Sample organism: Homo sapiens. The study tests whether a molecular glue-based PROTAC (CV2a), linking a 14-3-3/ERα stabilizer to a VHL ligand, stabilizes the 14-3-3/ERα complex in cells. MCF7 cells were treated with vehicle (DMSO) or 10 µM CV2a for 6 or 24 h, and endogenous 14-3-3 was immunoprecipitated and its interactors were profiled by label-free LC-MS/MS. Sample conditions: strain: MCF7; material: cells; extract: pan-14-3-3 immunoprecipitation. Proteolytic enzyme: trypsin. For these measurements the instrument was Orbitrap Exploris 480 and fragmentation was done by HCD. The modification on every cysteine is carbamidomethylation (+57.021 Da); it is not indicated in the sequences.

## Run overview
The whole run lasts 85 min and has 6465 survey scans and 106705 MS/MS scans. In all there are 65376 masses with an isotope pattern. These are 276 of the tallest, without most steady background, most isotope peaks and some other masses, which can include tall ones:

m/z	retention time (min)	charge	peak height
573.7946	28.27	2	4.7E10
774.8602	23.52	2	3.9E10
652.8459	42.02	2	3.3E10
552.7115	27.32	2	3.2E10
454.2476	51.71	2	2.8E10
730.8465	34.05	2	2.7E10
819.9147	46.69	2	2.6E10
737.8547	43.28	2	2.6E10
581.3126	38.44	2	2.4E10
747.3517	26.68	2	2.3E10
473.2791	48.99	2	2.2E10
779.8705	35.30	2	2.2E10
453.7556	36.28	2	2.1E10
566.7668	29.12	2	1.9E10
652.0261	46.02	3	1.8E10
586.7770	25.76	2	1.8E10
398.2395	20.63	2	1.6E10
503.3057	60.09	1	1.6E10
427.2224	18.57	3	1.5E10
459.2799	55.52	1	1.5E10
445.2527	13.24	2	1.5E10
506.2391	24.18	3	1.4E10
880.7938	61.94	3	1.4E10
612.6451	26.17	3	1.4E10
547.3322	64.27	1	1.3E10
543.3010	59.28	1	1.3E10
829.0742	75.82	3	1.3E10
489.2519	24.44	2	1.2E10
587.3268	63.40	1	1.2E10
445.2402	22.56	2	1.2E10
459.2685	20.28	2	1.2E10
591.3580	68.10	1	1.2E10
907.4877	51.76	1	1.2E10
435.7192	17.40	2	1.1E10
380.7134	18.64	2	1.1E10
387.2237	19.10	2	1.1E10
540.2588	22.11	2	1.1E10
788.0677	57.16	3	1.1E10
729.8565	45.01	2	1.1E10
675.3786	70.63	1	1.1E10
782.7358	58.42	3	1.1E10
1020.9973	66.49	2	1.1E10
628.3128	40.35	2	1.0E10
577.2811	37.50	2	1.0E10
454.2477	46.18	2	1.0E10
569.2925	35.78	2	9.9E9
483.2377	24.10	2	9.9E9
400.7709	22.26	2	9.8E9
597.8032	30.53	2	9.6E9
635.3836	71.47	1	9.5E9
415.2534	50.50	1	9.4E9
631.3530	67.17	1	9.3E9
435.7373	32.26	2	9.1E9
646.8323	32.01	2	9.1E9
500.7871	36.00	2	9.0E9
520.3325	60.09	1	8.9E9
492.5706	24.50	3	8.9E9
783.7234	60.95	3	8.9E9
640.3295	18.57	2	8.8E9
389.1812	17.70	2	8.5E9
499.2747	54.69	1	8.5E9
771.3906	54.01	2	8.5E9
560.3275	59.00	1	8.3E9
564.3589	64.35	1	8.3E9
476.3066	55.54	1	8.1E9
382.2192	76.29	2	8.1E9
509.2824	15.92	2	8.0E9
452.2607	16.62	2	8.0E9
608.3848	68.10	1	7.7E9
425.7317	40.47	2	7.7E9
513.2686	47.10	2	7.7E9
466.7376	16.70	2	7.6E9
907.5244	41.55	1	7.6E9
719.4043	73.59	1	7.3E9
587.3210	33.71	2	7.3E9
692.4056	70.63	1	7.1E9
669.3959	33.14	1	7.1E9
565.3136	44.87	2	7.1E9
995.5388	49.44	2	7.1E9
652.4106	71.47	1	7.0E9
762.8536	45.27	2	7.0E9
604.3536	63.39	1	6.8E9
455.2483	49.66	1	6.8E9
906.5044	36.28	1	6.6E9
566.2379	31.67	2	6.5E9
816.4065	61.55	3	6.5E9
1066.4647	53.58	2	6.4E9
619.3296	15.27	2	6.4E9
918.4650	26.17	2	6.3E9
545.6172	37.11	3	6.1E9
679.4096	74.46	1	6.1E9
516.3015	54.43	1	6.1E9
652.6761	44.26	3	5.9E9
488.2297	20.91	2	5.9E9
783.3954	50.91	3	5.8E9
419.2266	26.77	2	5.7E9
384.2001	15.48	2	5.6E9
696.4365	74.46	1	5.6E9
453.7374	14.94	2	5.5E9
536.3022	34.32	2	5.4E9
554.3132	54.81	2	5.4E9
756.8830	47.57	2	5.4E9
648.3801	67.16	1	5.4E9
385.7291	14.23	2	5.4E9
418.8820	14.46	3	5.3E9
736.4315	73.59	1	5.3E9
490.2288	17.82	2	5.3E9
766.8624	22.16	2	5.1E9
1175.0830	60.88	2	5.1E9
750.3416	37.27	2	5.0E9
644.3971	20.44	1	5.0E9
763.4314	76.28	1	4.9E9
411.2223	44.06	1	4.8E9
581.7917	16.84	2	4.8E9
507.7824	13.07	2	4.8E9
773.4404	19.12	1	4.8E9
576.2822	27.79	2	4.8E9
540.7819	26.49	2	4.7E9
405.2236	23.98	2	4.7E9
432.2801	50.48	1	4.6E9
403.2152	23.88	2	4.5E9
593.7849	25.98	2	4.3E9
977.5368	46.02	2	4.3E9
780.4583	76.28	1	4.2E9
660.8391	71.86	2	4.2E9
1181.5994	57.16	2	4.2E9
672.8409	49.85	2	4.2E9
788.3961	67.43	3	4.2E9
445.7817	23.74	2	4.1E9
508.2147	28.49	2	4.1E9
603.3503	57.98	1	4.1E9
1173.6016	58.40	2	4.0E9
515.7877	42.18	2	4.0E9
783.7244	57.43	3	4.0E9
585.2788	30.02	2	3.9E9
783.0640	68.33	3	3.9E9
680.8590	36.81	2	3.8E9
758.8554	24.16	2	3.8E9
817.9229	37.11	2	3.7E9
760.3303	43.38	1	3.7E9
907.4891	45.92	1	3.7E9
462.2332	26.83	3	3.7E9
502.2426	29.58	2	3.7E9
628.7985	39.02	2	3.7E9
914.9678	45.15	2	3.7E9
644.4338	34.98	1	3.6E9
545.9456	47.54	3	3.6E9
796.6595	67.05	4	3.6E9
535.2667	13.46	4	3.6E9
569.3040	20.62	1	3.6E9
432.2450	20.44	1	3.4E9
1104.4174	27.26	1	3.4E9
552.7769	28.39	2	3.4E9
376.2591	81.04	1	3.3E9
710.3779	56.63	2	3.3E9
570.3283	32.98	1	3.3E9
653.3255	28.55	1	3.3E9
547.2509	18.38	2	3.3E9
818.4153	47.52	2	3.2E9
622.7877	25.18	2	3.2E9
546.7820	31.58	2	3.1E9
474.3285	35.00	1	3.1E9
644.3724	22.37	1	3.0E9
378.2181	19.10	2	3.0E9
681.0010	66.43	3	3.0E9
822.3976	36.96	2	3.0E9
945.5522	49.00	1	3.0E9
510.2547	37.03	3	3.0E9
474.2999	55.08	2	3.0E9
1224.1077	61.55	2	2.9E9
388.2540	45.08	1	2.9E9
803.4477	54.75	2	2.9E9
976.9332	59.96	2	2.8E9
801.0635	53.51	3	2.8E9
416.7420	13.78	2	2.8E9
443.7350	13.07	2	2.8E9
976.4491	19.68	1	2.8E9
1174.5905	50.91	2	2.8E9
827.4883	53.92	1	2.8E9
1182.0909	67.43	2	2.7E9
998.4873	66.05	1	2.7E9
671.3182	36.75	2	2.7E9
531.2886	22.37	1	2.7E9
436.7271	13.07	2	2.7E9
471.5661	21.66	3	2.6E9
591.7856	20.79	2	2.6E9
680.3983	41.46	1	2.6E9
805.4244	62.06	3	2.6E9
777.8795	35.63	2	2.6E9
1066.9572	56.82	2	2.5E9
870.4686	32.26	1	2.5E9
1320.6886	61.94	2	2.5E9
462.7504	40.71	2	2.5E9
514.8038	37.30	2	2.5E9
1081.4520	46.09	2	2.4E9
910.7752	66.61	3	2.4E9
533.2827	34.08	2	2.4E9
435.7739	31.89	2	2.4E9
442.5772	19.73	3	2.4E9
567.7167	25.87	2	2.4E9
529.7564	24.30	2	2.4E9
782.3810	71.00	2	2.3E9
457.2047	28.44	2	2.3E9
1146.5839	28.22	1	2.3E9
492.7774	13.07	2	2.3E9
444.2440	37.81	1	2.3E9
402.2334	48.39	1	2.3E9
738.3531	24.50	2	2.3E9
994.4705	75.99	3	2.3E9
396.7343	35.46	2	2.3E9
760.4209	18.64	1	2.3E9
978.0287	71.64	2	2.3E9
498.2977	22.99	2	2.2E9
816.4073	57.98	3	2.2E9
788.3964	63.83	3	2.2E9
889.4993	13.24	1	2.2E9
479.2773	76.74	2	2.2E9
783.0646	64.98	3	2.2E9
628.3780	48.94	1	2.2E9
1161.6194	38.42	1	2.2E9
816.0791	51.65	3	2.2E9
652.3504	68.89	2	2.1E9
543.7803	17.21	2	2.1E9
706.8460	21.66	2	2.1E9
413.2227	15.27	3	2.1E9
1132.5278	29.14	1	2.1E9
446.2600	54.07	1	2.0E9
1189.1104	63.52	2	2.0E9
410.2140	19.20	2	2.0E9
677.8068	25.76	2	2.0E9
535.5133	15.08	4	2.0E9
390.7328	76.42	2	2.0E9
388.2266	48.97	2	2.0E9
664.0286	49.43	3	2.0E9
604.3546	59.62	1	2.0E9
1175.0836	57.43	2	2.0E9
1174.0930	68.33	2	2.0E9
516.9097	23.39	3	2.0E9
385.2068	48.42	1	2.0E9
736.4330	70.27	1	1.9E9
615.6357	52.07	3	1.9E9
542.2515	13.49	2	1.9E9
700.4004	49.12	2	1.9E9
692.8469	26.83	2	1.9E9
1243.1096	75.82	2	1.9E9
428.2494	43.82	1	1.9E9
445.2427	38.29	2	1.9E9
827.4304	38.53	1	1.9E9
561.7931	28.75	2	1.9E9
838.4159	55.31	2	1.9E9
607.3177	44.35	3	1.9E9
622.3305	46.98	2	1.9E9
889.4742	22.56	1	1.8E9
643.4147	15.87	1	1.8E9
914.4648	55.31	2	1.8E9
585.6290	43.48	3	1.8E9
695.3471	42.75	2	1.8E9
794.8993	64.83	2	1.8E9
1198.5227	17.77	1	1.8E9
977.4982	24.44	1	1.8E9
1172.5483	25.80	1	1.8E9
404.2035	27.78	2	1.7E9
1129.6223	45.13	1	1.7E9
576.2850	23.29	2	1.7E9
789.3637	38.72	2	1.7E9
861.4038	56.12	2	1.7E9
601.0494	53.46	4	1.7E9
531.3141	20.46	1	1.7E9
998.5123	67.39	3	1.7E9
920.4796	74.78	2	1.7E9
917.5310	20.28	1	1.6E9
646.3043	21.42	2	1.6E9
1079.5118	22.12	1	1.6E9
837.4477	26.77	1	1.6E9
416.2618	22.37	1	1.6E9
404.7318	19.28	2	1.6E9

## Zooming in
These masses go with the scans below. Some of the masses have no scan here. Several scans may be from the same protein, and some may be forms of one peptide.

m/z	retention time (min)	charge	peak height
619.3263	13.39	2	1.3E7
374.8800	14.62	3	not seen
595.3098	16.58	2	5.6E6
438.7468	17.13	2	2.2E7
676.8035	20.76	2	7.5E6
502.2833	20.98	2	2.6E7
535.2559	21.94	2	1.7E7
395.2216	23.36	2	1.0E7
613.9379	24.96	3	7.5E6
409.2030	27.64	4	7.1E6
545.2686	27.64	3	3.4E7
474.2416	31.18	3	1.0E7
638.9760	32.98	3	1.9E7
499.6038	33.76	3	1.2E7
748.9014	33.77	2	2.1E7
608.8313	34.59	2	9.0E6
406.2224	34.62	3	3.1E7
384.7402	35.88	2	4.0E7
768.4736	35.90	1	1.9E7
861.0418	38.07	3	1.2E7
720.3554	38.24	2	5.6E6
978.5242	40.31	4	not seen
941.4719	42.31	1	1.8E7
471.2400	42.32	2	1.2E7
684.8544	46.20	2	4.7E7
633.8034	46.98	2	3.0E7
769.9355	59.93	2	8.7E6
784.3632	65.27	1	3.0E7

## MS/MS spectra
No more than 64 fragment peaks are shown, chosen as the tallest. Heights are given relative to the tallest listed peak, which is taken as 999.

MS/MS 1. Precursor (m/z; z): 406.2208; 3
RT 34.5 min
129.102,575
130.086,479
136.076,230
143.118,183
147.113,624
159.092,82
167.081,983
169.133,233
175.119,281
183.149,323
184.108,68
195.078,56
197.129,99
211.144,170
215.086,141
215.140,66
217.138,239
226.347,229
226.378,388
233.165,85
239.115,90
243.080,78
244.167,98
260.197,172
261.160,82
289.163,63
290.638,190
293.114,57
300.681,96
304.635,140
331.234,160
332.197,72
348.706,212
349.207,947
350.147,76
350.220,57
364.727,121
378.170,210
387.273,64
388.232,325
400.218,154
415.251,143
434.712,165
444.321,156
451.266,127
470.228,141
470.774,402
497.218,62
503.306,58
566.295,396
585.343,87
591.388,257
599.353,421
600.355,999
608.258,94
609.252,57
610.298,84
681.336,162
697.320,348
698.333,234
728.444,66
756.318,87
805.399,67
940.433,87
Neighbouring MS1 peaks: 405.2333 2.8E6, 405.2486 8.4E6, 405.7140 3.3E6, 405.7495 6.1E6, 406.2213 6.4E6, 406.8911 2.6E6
Peptide: QMQTHFLALK, 0.99
Fragment ions:
y1-H2O+ 129.102
y1-NH3+ 130.086
y1+ 147.113
b2-NH3+ 243.080
y2+ 260.197
b5-H2O++ 304.635
y3+ 331.234
int FLA 332.197
y6++ 364.727
b6-H2O++ 378.170
precursor-H2O+++ 400.218
y7++ 415.251
b7-H2O++ 434.712
y4+ 444.321
b8-H2O++ 470.228
y5+ 591.388
b5-H2O+ 608.258
b5-NH3+ 609.252
y6+ 728.444
b6-NH3+ 756.318
b8-NH3+ 940.433

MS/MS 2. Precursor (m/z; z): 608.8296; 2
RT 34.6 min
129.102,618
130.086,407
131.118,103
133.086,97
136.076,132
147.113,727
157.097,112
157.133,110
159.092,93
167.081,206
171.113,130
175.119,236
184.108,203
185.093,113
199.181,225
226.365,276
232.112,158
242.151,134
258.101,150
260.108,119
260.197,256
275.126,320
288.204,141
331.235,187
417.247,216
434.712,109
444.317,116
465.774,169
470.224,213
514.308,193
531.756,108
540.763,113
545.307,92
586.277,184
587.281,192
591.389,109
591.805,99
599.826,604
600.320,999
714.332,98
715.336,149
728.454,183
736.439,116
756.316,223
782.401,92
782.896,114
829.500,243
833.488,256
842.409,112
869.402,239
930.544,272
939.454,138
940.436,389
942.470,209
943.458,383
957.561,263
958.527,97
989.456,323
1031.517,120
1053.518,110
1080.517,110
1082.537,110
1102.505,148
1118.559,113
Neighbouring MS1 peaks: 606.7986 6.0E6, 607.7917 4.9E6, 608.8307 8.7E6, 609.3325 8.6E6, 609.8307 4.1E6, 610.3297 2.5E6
Same neutral mass as scan 1, in a different charge state and at about the same time. Recurring here: that scan's y1+, y2+, y3+, y4+, y5+ and y6+.
Peptide: QMQTHFLALK, 0.99
Fragment ions:
y1-H2O+ 129.102
y1-NH3+ 130.086
y1+ 147.113
a2+ 232.112
b2+ 260.108
y2+ 260.197
y3+ 331.235
b7-H2O++ 434.712
y4+ 444.317
b8-H2O++ 470.224
y5+ 591.389
precursor-H2O++ 599.826
precursor-NH3++ 600.320
y6+ 728.454
b6-NH3+ 756.316
y7+ 829.500
b7-NH3+ 869.402
b8-H2O+ 939.454
b8-NH3+ 940.436
y8+ 957.561
b9-NH3+ 1053.518

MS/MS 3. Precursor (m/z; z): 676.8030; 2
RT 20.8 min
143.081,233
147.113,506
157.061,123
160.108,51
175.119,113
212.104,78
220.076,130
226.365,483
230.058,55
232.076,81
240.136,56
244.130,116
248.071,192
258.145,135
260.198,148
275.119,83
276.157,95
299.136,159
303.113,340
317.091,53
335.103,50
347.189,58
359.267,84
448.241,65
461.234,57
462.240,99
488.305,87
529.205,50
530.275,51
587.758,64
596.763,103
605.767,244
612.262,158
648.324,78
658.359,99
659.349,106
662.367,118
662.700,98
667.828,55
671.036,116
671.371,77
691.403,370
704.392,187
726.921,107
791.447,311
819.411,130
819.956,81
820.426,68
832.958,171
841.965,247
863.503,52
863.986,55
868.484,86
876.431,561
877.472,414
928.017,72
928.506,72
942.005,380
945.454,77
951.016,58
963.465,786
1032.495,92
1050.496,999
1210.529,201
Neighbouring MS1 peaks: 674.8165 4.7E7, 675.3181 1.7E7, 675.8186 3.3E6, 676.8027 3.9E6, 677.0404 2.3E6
Peptide: AACSSGDTDEVLK, 0.99
Fragment ions:
b2+ 143.081
y1+ 147.113
int CS-CO 220.076
int CS-H2O 230.058
int AC 232.076
int CS 248.071
y2+ 260.198
a3+ 275.119
b3+ 303.113
int CSS-H2O 317.091
int CSS 335.103
y3+ 359.267
y4+ 488.305
y11-H2O++ 596.763
y11++ 605.767
y7+ 819.411
y8+ 876.431
y9-H2O+ 945.454
y9+ 963.465
y10-H2O+ 1032.495
y10+ 1050.496
y11+ 1210.529

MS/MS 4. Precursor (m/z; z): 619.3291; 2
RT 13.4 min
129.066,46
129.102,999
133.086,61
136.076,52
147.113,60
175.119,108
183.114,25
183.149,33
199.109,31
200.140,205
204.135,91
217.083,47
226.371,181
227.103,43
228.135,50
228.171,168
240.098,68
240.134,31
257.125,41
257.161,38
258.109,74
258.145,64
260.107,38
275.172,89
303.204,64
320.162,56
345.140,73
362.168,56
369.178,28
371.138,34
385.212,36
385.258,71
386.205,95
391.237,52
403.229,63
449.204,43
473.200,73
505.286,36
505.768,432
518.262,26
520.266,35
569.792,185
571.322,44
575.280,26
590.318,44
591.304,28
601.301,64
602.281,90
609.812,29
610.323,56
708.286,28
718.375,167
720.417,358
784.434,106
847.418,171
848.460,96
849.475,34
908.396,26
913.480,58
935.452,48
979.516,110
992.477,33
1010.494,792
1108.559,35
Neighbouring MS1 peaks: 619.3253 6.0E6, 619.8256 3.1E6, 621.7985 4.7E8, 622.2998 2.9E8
Peptide: VKYEGASAEVGK, 0.90
Fragment ions:
y1-H2O+ 129.102
Y immonium 136.076
y1+ 147.113
y2+ 204.135
b2+ 228.171
int EGA-H2O 240.098
int EGA 258.109
y3+ 303.204
int EGAS 345.140
b3+ 391.237
y11++ 569.792
y6+ 590.318
precursor-H2O++ 610.323
y8+ 718.375
y9+ 847.418
b9+ 935.452
y10-H2O+ 992.477

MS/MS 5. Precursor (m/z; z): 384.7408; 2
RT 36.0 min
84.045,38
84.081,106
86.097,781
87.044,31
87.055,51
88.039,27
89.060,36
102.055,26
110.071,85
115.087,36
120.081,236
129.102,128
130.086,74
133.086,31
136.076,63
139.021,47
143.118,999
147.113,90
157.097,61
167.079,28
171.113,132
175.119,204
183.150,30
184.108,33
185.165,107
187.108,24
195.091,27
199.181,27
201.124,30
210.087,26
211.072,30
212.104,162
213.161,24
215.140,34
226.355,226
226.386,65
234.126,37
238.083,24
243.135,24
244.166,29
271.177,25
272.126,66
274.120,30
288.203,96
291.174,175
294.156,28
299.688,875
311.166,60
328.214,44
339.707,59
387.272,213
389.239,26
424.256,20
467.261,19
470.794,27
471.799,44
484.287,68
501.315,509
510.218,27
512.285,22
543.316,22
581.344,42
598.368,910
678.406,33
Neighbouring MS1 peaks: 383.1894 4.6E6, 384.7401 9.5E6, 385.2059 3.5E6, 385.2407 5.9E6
Peptide: GIPNVLR, 0.85
Fragment ions:
L/I immonium 86.097
N immonium 87.055
a2+ 143.118
b2+ 171.113
y1+ 175.119
int PN-CO 184.108
int VL-CO 185.165
int PN 212.104
int VL 213.161
y2-NH3+ 271.177
y2+ 288.203
y5-NH3++ 291.174
y5++ 299.688
y3+ 387.272
int IPNV 424.256
y4-NH3+ 484.287
y4+ 501.315
y5-NH3+ 581.344
y5+ 598.368

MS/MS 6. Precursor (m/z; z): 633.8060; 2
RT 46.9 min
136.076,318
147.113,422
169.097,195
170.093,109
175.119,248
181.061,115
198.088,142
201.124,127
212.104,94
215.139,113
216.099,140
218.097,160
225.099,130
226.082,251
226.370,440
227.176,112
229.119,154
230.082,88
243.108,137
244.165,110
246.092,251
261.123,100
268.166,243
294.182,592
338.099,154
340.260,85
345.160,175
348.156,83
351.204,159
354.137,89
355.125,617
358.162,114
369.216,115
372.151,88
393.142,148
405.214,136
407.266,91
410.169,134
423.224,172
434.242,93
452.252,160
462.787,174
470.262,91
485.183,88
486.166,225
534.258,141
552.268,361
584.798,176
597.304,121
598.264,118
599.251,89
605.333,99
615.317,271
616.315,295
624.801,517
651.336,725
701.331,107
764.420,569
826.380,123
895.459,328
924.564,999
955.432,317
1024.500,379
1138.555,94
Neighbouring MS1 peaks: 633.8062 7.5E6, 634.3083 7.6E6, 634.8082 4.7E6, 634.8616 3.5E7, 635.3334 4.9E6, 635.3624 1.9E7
Peptide: QNEMIVEEFK, 0.99
Fragment ions:
y1+ 147.113
int VE-CO 201.124
b2-H2O+ 225.099
b2-NH3+ 226.082
int VE 229.119
b2+ 243.108
y2+ 294.182
b3-H2O+ 354.137
b3-NH3+ 355.125
int VEE 358.162
b3+ 372.151
y3-H2O+ 405.214
y3+ 423.224
b4-H2O+ 485.183
b4-NH3+ 486.166
y4-H2O+ 534.258
y4+ 552.268
b5-H2O+ 598.264
b5-NH3+ 599.251
precursor-H2O++ 624.801
y5+ 651.336
y6+ 764.420
b7-H2O+ 826.380
y7+ 895.459
y8+ 1024.500
y9+ 1138.555

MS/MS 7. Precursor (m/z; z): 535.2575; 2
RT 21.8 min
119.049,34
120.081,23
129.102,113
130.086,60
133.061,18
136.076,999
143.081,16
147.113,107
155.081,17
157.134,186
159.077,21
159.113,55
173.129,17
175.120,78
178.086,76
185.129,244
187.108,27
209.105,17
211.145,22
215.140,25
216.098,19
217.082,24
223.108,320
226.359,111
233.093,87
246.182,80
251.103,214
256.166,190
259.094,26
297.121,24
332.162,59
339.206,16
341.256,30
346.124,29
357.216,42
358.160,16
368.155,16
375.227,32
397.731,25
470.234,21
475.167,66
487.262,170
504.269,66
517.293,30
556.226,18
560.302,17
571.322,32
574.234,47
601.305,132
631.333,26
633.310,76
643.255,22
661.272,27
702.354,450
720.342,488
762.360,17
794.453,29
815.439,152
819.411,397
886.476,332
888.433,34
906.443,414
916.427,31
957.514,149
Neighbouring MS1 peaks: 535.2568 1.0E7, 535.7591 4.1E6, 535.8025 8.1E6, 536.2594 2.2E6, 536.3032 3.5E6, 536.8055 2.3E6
Peptide: YSVSEEEVK, 0.99
Fragment ions:
y1-H2O+ 129.102
y1-NH3+ 130.086
Y immonium 136.076
y1+ 147.113
int SV-CO 159.113
int SV 187.108
int SE 217.082
a2+ 223.108
b2-H2O+ 233.093
y2+ 246.182
b2+ 251.103
int EE 259.094
b3-H2O+ 332.162
int SEE 346.124
y3-H2O+ 357.216
int EEV 358.160
y3+ 375.227
int SEEE 475.167
y4+ 504.269
y5+ 633.310
y6+ 720.342
y7+ 819.411
y8-H2O+ 888.433
y8+ 906.443

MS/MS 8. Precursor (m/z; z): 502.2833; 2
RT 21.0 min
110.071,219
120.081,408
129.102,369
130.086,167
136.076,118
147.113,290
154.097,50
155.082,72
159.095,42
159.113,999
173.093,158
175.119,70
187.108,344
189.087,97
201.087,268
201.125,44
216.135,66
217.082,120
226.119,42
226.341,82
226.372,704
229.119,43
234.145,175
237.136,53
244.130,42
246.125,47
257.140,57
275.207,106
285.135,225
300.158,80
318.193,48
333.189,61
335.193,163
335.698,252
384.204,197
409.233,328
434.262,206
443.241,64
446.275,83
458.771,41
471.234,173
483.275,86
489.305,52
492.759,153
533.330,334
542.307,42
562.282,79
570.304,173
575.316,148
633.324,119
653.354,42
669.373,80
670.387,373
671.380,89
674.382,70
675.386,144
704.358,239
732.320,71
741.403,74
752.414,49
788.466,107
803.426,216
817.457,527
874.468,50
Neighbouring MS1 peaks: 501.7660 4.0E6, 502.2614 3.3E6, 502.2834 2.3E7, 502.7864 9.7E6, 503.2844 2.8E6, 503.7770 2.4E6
Peptide: SVFHVVTSK, 0.99
Fragment ions:
H immonium 110.071
F immonium 120.081
y1-H2O+ 129.102
y1-NH3+ 130.086
y1+ 147.113
a2+ 159.113
b2+ 187.108
int TS 189.087
int VT 201.125
y2-H2O+ 216.135
y2+ 234.145
int HV 237.136
int FH-CO 257.140
int FH 285.135
y3+ 335.193
y6++ 335.698
int VFH 384.204
y7++ 409.233
y4+ 434.262
a4+ 443.241
y8++ 458.771
b4+ 471.234
int VFHV 483.275
y5+ 533.330
a5+ 542.307
b5+ 570.304
b6+ 669.373
y6+ 670.387
b7-H2O+ 752.414
y7+ 817.457
Probably co-isolated: QAEVELASR (2+, m/z 501.77): y1+ 175.119, y3+ 333.189, y4+ 446.275, y5+ 575.316, y6+ 674.382, y7+ 803.426, y8+ 874.468

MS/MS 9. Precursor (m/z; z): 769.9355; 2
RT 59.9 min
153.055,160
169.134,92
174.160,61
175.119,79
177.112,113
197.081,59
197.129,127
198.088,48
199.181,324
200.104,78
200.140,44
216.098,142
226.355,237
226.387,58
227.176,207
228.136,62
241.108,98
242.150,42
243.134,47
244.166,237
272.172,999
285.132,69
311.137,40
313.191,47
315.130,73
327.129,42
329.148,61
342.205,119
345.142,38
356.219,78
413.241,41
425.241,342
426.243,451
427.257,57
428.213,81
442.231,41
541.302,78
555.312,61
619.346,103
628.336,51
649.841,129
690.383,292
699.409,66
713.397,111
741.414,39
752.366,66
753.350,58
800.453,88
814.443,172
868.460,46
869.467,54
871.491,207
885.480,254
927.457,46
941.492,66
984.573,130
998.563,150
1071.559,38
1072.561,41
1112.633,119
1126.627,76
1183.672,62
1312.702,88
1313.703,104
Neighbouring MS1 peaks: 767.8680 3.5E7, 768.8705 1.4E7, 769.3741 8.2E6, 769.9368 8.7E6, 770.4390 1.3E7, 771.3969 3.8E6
Peptide: LLDAQLATGGIVDPR, 0.90
Fragment ions:
y1+ 175.119
int TGG-H2O 198.088
a2+ 199.181
int TGG 216.098
b2+ 227.176
int GGI 228.136
y2+ 272.172
int AQL 313.191
int DAQ 315.130
b3+ 342.205
b4+ 413.241
int IVDP 425.241
int LDAQ 428.213
b5+ 541.302
y7+ 713.397
y8+ 814.443
y9-NH3+ 868.460
y9+ 885.480
y10+ 998.563
y11+ 1126.627
y13+ 1312.702
y13+ 13C 1313.703

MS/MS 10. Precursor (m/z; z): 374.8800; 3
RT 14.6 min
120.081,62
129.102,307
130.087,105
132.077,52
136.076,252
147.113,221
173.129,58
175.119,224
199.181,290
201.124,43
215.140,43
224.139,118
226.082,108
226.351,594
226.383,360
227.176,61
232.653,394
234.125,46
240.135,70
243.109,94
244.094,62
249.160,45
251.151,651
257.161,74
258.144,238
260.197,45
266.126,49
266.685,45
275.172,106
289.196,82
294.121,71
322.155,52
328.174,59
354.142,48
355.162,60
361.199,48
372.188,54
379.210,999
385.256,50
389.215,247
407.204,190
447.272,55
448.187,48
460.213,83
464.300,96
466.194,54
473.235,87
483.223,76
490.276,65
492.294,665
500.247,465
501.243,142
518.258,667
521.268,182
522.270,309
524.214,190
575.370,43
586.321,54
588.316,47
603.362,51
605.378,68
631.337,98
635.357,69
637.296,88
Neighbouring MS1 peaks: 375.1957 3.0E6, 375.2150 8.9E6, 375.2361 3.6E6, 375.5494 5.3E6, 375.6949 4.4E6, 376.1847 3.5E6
Peptide: LHQLLENQK, 0.99
Fragment ions:
y1-H2O+ 129.102
y1-NH3+ 130.087
y1+ 147.113
int LL-CO 199.181
int EN-H2O 226.082
int LL 227.176
int NQ 243.109
int EN 244.094
b2+ 251.151
y2-H2O+ 257.161
y2-NH3+ 258.144
int HQ 266.126
y2+ 275.172
b3-H2O+ 361.199
y3-NH3+ 372.188
b3+ 379.210
y3+ 389.215
a4+ 464.300
b4+ 492.294
y4-H2O+ 500.247
y4+ 518.258
b5+ 605.378
y5+ 631.337

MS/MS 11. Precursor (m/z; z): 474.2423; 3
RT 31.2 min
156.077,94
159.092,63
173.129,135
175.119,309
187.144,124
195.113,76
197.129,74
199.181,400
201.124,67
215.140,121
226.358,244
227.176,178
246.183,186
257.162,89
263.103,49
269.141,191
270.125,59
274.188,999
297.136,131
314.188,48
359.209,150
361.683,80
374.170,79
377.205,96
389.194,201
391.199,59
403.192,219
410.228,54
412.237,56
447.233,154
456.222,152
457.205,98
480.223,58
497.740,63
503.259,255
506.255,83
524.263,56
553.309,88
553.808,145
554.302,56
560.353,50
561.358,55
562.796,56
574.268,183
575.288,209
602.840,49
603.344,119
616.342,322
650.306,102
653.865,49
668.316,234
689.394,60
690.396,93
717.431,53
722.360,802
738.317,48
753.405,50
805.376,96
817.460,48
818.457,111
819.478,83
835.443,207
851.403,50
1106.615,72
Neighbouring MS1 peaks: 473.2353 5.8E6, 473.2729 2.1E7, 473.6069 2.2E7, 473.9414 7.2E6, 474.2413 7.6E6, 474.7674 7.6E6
Peptide: unknown

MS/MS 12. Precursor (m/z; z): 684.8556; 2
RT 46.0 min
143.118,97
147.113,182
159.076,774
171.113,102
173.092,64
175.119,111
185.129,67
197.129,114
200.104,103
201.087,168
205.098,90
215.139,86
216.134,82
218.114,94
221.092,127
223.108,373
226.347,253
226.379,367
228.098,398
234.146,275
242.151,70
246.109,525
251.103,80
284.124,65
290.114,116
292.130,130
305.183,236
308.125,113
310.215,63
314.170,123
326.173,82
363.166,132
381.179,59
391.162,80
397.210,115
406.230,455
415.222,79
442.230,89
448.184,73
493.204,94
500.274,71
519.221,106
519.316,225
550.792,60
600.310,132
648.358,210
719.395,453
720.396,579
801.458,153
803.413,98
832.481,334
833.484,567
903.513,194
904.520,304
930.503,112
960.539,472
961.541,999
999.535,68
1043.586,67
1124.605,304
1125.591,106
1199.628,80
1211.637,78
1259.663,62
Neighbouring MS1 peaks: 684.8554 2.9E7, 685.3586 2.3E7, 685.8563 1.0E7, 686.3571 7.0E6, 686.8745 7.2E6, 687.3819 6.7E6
Peptide: TGSYGALAEITASK, 0.99
Fragment ions:
y1+ 147.113
b2+ 159.076
int TA 173.092
int AL 185.129
int IT-H2O 197.129
int AE 201.087
int IT 215.139
y2-H2O+ 216.134
a3+ 218.114
int YG 221.092
int SY-CO 223.108
b3-H2O+ 228.098
y2+ 234.146
int GAL 242.151
b3+ 246.109
int SY 251.103
int GSY-H2O 290.114
int YGA 292.130
y3+ 305.183
int GSY 308.125
int LAE 314.170
b4-H2O+ 391.162
y4+ 406.230
int AEIT 415.222
b5-H2O+ 448.184
b6-H2O+ 519.221
y5+ 519.316
y6+ 648.358
y7+ 719.395
y8+ 832.481
y9+ 903.513
y10+ 960.539

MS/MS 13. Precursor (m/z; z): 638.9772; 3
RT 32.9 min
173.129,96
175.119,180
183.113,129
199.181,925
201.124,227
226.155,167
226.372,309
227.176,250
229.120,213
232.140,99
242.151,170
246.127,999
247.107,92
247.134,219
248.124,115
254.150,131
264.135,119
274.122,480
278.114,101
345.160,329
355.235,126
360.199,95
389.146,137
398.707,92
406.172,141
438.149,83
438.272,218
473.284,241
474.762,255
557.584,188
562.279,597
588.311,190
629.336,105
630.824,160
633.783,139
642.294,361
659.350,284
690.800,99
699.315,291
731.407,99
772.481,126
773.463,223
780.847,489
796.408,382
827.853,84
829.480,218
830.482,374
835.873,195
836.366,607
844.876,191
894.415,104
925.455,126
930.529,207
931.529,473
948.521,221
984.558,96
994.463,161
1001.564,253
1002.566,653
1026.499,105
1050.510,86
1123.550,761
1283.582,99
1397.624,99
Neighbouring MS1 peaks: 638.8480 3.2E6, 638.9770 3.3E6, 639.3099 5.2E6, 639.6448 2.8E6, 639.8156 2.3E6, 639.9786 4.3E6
Peptide: LLQYNCPTEHADLQGR, 0.99
Fragment ions:
y1+ 175.119
a2+ 199.181
int DL-CO 201.124
b2+ 227.176
int DL 229.120
y2+ 232.140
int LQ 242.151
int YN 278.114
b3+ 355.235
y3+ 360.199
y7++ 398.707
int QYN 406.172
y4+ 473.284
y10++ 562.279
y5+ 588.311
y11-NH3++ 633.783
y11++ 642.294
y6+ 659.350
y12-NH3++ 690.800
y12++ 699.315
y13++ 780.847
y7+ 796.408
y14-H2O++ 835.873
y14-NH3++ 836.366
y14++ 844.876
y8+ 925.455
y9+ 1026.499
y10+ 1123.550
y11+ 1283.582
y12+ 1397.624
Probably co-isolated: CLATGPGIASTVK (2+, m/z 637.84): b2+ 274.122, b3+ 345.160, y9+ 829.480, y10+ 930.529, y11+ 1001.564

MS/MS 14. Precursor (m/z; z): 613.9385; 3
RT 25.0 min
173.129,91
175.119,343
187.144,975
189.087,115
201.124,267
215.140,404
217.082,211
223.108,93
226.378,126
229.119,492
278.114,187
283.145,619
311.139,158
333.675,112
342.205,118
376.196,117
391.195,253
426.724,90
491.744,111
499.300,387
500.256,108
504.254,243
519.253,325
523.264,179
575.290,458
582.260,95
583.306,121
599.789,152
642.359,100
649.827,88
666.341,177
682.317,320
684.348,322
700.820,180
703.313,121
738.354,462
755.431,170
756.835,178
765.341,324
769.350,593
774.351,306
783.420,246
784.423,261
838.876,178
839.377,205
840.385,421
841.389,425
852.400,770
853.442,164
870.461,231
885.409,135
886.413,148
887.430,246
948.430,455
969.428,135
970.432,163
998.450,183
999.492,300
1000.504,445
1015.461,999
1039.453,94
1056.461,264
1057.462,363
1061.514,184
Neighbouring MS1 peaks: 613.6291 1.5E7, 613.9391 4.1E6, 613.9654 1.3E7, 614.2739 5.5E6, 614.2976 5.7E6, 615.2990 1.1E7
Peptide: YFESDHLGSGSHFSNR, 0.99
Fragment ions:
y1+ 175.119
a2+ 283.145
b2+ 311.139
y3+ 376.196
y4+ 523.264
y11++ 599.789
y13++ 700.820
y14-NH3++ 756.835
y14++ 765.341
y15++ 838.876
y15++ 13C 839.377
y9+ 948.430
y10+ 1061.514
Probably co-isolated: RPPTMTVSEASYQSER (3+, m/z 613.63): y3+ 391.195, y4+ 519.253, b5+ 583.306, y5+ 682.317, b6+ 684.348, y6+ 769.350, b7+ 783.420, y7+ 840.385, y8+ 969.428, b9+ 999.492, y9+ 1056.461

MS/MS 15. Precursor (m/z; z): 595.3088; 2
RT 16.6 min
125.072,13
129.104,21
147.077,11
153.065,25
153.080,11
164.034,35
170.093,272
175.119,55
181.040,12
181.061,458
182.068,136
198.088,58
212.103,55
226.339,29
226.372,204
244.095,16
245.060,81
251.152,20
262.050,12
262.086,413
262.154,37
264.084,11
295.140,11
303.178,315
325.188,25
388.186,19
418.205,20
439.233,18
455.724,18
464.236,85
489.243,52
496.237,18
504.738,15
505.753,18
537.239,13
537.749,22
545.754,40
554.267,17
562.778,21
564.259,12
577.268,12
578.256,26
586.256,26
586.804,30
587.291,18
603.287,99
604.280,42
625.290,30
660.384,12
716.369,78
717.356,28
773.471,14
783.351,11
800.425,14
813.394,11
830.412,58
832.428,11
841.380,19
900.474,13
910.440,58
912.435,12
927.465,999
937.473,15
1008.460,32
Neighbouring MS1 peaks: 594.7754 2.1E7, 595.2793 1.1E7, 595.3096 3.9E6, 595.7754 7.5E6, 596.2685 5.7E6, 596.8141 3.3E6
Peptide: no peptide assigned

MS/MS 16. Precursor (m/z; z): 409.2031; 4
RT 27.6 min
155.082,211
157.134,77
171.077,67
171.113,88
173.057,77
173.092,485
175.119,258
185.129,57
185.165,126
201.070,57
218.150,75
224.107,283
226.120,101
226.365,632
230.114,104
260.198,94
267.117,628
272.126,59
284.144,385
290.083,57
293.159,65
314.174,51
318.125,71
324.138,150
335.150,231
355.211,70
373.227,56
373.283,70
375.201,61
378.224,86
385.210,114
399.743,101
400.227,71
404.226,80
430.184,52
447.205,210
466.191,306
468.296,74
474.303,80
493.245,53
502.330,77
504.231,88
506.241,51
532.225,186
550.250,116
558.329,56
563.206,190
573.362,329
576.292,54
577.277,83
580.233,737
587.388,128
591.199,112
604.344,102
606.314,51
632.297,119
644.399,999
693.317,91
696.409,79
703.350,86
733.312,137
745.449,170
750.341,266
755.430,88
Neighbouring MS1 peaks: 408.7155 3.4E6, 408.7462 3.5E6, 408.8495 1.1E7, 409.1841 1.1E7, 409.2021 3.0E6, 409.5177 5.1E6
Peptide: KYEEVCEEVLHAK, 0.90
Fragment ions:
y2+ 218.150
b4-NH3++ 267.117
y3+ 355.211
y7-H2O++ 404.226
y4+ 468.296
y8++ 493.245
b4+ 550.250
b5-NH3+ 632.297
y6+ 696.409

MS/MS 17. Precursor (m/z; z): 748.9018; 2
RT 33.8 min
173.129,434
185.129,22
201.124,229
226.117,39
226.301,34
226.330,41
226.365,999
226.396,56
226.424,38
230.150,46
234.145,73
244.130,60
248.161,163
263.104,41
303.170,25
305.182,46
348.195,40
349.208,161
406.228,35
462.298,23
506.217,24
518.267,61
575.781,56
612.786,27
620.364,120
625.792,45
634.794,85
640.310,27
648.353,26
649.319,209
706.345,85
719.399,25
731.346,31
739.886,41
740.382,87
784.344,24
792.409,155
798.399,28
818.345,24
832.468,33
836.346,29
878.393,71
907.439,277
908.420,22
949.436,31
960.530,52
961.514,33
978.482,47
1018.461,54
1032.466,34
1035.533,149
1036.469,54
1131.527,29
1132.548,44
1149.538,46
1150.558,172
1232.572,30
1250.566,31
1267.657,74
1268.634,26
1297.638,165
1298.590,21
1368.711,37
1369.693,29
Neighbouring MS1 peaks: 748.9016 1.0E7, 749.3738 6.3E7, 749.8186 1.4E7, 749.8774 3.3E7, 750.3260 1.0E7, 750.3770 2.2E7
Compared with scan 12, this peptide measures about 128.09 Da heavier. Recurring here: scan 12's y2+, y3+, y4+, y6+, y7+, y8+ and y10+.
Peptide: KTGSYGALAEITASK, 0.90
Fragment ions:
b2+ 230.150
y2+ 234.145
y3+ 305.182
y4+ 406.228
y6+ 648.353
y7+ 719.399
precursor-H2O++ 739.886
precursor-NH3++ 740.382
y8+ 832.468
y10+ 960.530
b10+ 978.482
y13+ 1267.657
y14+ 1368.711

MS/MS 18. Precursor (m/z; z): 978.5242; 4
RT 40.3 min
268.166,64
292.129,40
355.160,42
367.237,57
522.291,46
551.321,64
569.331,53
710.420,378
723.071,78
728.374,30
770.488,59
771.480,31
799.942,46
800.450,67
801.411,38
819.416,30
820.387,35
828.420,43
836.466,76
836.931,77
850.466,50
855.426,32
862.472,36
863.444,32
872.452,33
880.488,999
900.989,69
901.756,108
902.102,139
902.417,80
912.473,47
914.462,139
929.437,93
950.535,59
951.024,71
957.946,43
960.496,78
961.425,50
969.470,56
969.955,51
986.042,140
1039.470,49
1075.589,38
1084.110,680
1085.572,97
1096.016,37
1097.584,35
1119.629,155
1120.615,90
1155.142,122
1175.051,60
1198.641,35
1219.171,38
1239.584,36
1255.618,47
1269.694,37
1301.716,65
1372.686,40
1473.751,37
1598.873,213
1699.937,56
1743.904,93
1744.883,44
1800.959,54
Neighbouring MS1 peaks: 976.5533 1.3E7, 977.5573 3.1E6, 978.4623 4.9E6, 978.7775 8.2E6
Peptide: TKPLASVTNANTSSTQAAPVAVTTPTVSSGQATPTSPIKK at M+1, 0.90
Fragment ions:
int APV 268.166
int PVAV 367.237
int PLASVT 569.331
y22+++ 723.071
b15-H2O++ 728.374
y7+ 770.488
y16++ 799.942
y16++ 13C 800.450
b16++ 801.411
b17-NH3++ 828.420
b17++ 836.931
y17++ 850.466
b18-H2O++ 863.444
b18++ 872.452
y18++ 900.989
b19-NH3++ 912.473
y19++ 950.535
y20++ 986.042
y22-NH3++ 1075.589
y22++ 1084.110
b11+ 1097.584
y23++ 1119.629
y24++ 1155.142
b12+ 1198.641
y25++ 1219.171
y26++ 1269.694
y13+ 1301.716
b14+ 1372.686
b15+ 1473.751
y16+ 1598.873
y17+ 1699.937
b18+ 1743.904
y18+ 1800.959

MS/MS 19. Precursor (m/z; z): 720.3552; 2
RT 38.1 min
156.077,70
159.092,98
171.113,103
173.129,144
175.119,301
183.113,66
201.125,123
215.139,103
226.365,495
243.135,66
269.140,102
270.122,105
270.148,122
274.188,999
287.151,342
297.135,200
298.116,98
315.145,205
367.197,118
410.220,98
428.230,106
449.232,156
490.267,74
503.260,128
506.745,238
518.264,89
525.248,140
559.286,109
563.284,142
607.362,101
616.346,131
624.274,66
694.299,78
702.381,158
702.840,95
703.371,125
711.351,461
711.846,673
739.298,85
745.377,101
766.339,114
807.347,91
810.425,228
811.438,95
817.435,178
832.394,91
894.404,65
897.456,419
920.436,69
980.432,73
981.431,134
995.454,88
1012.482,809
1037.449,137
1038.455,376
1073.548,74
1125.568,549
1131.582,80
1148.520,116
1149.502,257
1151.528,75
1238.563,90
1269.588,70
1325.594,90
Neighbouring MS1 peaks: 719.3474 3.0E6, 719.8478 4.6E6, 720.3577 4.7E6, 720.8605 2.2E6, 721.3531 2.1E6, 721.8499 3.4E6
Peptide: QWLN(deam)SGHINDVR, 0.99
Fragment ions:
W immonium 159.092
y1+ 175.119
y2+ 274.188
a2+ 287.151
b2-H2O+ 297.135
b2-NH3+ 298.116
b2+ 315.145
b3-H2O+ 410.220
b3+ 428.230
y8++ 449.232
y4+ 503.260
y9++ 506.745
b4-H2O+ 525.248
y10++ 563.284
y5+ 616.346
precursor-H2O++ 711.351
precursor-NH3++ 711.846
b7-NH3+ 807.347
y7+ 810.425
y8+ 897.456
b8-NH3+ 920.436
y9-NH3+ 995.454
y9+ 1012.482
y10+ 1125.568
b10-H2O+ 1148.520
b10-NH3+ 1149.502

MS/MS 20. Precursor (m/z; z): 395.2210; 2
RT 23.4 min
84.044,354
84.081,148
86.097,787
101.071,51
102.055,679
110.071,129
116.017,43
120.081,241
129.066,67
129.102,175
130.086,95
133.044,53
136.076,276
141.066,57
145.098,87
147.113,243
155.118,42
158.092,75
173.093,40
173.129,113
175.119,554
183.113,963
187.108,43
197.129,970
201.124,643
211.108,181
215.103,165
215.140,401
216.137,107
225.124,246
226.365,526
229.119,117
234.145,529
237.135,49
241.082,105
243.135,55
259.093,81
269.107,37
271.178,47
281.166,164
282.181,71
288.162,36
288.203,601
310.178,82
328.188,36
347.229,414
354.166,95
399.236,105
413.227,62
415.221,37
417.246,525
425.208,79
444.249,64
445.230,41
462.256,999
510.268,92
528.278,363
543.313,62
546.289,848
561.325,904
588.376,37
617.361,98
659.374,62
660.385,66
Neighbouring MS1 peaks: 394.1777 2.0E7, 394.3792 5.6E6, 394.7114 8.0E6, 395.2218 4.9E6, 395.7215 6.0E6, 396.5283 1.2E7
Peptide: EVVDLSK, 0.99
Fragment ions:
E-H2O immonium 84.044
K-NH3 immonium 84.081
L/I immonium 86.097
a1+ 102.055
y1-H2O+ 129.102
y1-NH3+ 130.086
y1+ 147.113
int VD-CO 187.108
a2+ 201.124
b2-H2O+ 211.108
int VD 215.103
y2-H2O+ 216.137
b2+ 229.119
y2+ 234.145
y5++ 281.166
b3-H2O+ 310.178
b3+ 328.188
y3+ 347.229
int VDLS 415.221
b4-H2O+ 425.208
y4-H2O+ 444.249
y4-NH3+ 445.230
y4+ 462.256
y5-H2O+ 543.313
y5+ 561.325

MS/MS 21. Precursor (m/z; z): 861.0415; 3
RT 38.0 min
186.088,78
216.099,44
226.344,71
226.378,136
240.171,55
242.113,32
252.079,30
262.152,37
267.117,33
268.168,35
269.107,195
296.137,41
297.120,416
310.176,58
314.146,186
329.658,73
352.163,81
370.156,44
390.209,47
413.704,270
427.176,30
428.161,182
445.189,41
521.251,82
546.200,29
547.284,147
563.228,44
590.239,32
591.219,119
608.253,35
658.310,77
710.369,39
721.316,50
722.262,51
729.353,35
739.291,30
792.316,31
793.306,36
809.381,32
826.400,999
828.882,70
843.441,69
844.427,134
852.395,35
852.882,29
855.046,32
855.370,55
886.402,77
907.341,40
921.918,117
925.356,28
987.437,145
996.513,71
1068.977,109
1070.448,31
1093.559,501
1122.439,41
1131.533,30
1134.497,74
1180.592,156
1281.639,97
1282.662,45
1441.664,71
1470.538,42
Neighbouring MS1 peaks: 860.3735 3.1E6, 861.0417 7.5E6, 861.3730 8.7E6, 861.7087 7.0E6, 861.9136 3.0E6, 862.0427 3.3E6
Peptide: QGQMYMADSQCTSPGIPAHMQSR, 0.99
Fragment ions:
b2+ 186.088
int SQ 216.099
int SPG 242.113
y2+ 262.152
int PGI 268.168
int HM 269.107
b3-H2O+ 296.137
b3-NH3+ 297.120
b3+ 314.146
y5++ 329.658
y3+ 390.209
y7++ 413.704
b4-H2O+ 427.176
b4-NH3+ 428.161
b4+ 445.189
y4+ 521.251
y10++ 547.284
b5-H2O+ 590.239
b5-NH3+ 591.219
b5+ 608.253
y5+ 658.310
b6-NH3+ 722.262
y6+ 729.353
b6+ 739.291
b7-H2O+ 792.316
b7-NH3+ 793.306
y7-NH3+ 809.381
y7+ 826.400
y15++ 828.882
precursor-H2O+++ 855.046
precursor-NH3+++ 855.370
y16++ 886.402
b8-H2O+ 907.341
y17++ 921.918
b8+ 925.356
y18++ 987.437
y9+ 996.513
y19++ 1068.977
y10+ 1093.559
b10-H2O+ 1122.439
y20++ 1134.497
y11+ 1180.592
y12+ 1281.639
y13+ 1441.664
b13-H2O+ 1470.538

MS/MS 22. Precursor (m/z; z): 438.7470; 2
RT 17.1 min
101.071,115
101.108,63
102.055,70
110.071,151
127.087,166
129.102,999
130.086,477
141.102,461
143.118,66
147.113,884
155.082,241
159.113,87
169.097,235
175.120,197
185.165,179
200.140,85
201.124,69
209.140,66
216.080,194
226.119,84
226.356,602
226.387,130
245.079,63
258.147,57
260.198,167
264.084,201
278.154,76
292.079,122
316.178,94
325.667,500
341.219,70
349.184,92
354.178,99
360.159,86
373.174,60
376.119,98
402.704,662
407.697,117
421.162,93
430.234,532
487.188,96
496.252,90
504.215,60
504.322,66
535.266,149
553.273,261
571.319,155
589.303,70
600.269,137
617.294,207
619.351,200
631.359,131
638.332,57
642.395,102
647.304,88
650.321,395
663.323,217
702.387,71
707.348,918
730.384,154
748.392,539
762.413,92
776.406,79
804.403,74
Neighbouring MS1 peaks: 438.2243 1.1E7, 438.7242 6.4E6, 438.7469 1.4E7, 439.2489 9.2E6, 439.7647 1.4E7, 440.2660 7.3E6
Peptide: KEDMLLK, 0.99
Fragment ions:
a1+ 101.108
E immonium 102.055
y1-H2O+ 129.102
y1-NH3+ 130.086
y1+ 147.113
b2+ 258.147
y2+ 260.198
int DML 360.159
b3+ 373.174
int EDM 376.119
precursor-NH3++ 430.234
b4-NH3+ 487.188
b4+ 504.215
y4+ 504.322
a5+ 589.303
b5-NH3+ 600.269
b5+ 617.294
y5+ 619.351
a6+ 702.387
b6+ 730.384
y6+ 748.392
Probably co-isolated: APGPGFSSR (2+, m/z 438.22): b2+ 169.097, y1+ 175.120, b3+ 226.119, y3+ 349.184, y4+ 496.252, y5+ 553.273, y7+ 707.348, y8+ 804.403

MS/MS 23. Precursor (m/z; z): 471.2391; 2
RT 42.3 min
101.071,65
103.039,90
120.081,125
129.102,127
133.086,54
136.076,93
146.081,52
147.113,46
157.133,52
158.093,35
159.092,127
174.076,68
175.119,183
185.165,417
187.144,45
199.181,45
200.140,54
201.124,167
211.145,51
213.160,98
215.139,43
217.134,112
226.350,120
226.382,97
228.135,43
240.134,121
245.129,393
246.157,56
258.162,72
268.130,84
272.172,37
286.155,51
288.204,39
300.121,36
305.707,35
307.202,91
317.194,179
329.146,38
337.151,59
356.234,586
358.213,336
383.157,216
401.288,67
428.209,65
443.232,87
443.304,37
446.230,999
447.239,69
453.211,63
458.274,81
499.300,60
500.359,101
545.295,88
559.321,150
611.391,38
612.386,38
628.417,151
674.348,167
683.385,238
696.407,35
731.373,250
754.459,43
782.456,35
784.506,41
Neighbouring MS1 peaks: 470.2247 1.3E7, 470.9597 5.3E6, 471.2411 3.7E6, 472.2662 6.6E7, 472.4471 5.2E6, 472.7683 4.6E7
Peptide: (pyro)-QGVDIEAAR, 0.98
Fragment ions:
Q immonium 101.071
y1-NH3+ 158.093
y1+ 175.119
a3+ 240.134
y2+ 246.157
b3+ 268.130
y3+ 317.194
b4+ 383.157
y5+ 559.321
y6+ 674.348
Probably co-isolated: RLSTPAGVQVILR (3+, m/z 470.63): y2+ 288.204, y3+ 401.288, b4+ 458.274, y4+ 500.359, y5+ 628.417, b7+ 683.385, b8+ 782.456, y7+ 784.506

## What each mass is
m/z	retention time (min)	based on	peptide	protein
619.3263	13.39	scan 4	VKYEGASAEVGK	UACA
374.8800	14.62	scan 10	LHQLLENQK	UACA
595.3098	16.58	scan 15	not assigned	-
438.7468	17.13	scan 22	KEDMLLK	UACA
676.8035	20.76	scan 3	AACSSGDTDEVLK	PPP1R12A
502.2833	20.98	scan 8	SVFHVVTSK	UACA
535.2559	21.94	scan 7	YSVSEEEVK	UACA
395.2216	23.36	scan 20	EVVDLSK	UACA
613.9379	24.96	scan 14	YFESDHLGSGSHFSNR	UACA
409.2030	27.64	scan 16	KYEEVCEEVLHAK	UACA
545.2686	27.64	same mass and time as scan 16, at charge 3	KYEEVCEEVLHAK	UACA
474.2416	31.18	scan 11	not assigned	-
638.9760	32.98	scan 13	LLQYNCPTEHADLQGR	UACA
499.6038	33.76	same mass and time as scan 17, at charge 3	KTGSYGALAEITASK	PPP1R12A
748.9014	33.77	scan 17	KTGSYGALAEITASK	PPP1R12A
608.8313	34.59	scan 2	QMQTHFLALK	UACA
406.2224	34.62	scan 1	QMQTHFLALK	UACA
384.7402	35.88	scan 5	GIPNVLR	UQCRQ
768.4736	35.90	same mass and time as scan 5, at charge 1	GIPNVLR	UQCRQ
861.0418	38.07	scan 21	QGQMYMADSQCTSPGIPAHMQSR	UACA
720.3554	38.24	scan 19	QWLN(deam)SGHINDVR	PPP1R12A
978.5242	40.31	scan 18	TKPLASVTNANTSSTQAAPVAVTTPTVSSGQATPTSPIKK at M+1	PPP1R12A
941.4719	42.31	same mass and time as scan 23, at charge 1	(pyro)-QGVDIEAAR	PPP1R12A
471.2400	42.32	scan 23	(pyro)-QGVDIEAAR	PPP1R12A
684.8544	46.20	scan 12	TGSYGALAEITASK	PPP1R12A
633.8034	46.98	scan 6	QNEMIVEEFK	UACA
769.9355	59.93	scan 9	LLDAQLATGGIVDPR	PLEC
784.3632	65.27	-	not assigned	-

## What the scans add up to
- Scans 1, 2, 4, 6, 7, 8, 10, 13, 14, 16, 20, 21 and 22: 12 peptides of Uveal autoantigen with coiled-coil domains and ankyrin repeats (UACA, Q9BZF9). These scans cover residues 70-78, 120-135, 375-420, 515-524, 551-562, 569-578, 1016-1024, 1152-1160, 1222-1228 and 1253-1265 of its 1416 residues.
- Scans 3, 12, 17, 18, 19 and 23: 6 peptides of Protein phosphatase 1 regulatory subunit 12A (PPP1R12A, O14974). These scans cover residues 46-58, 162-170, 183-194, 374-413 and 442-456 of its 1030 residues.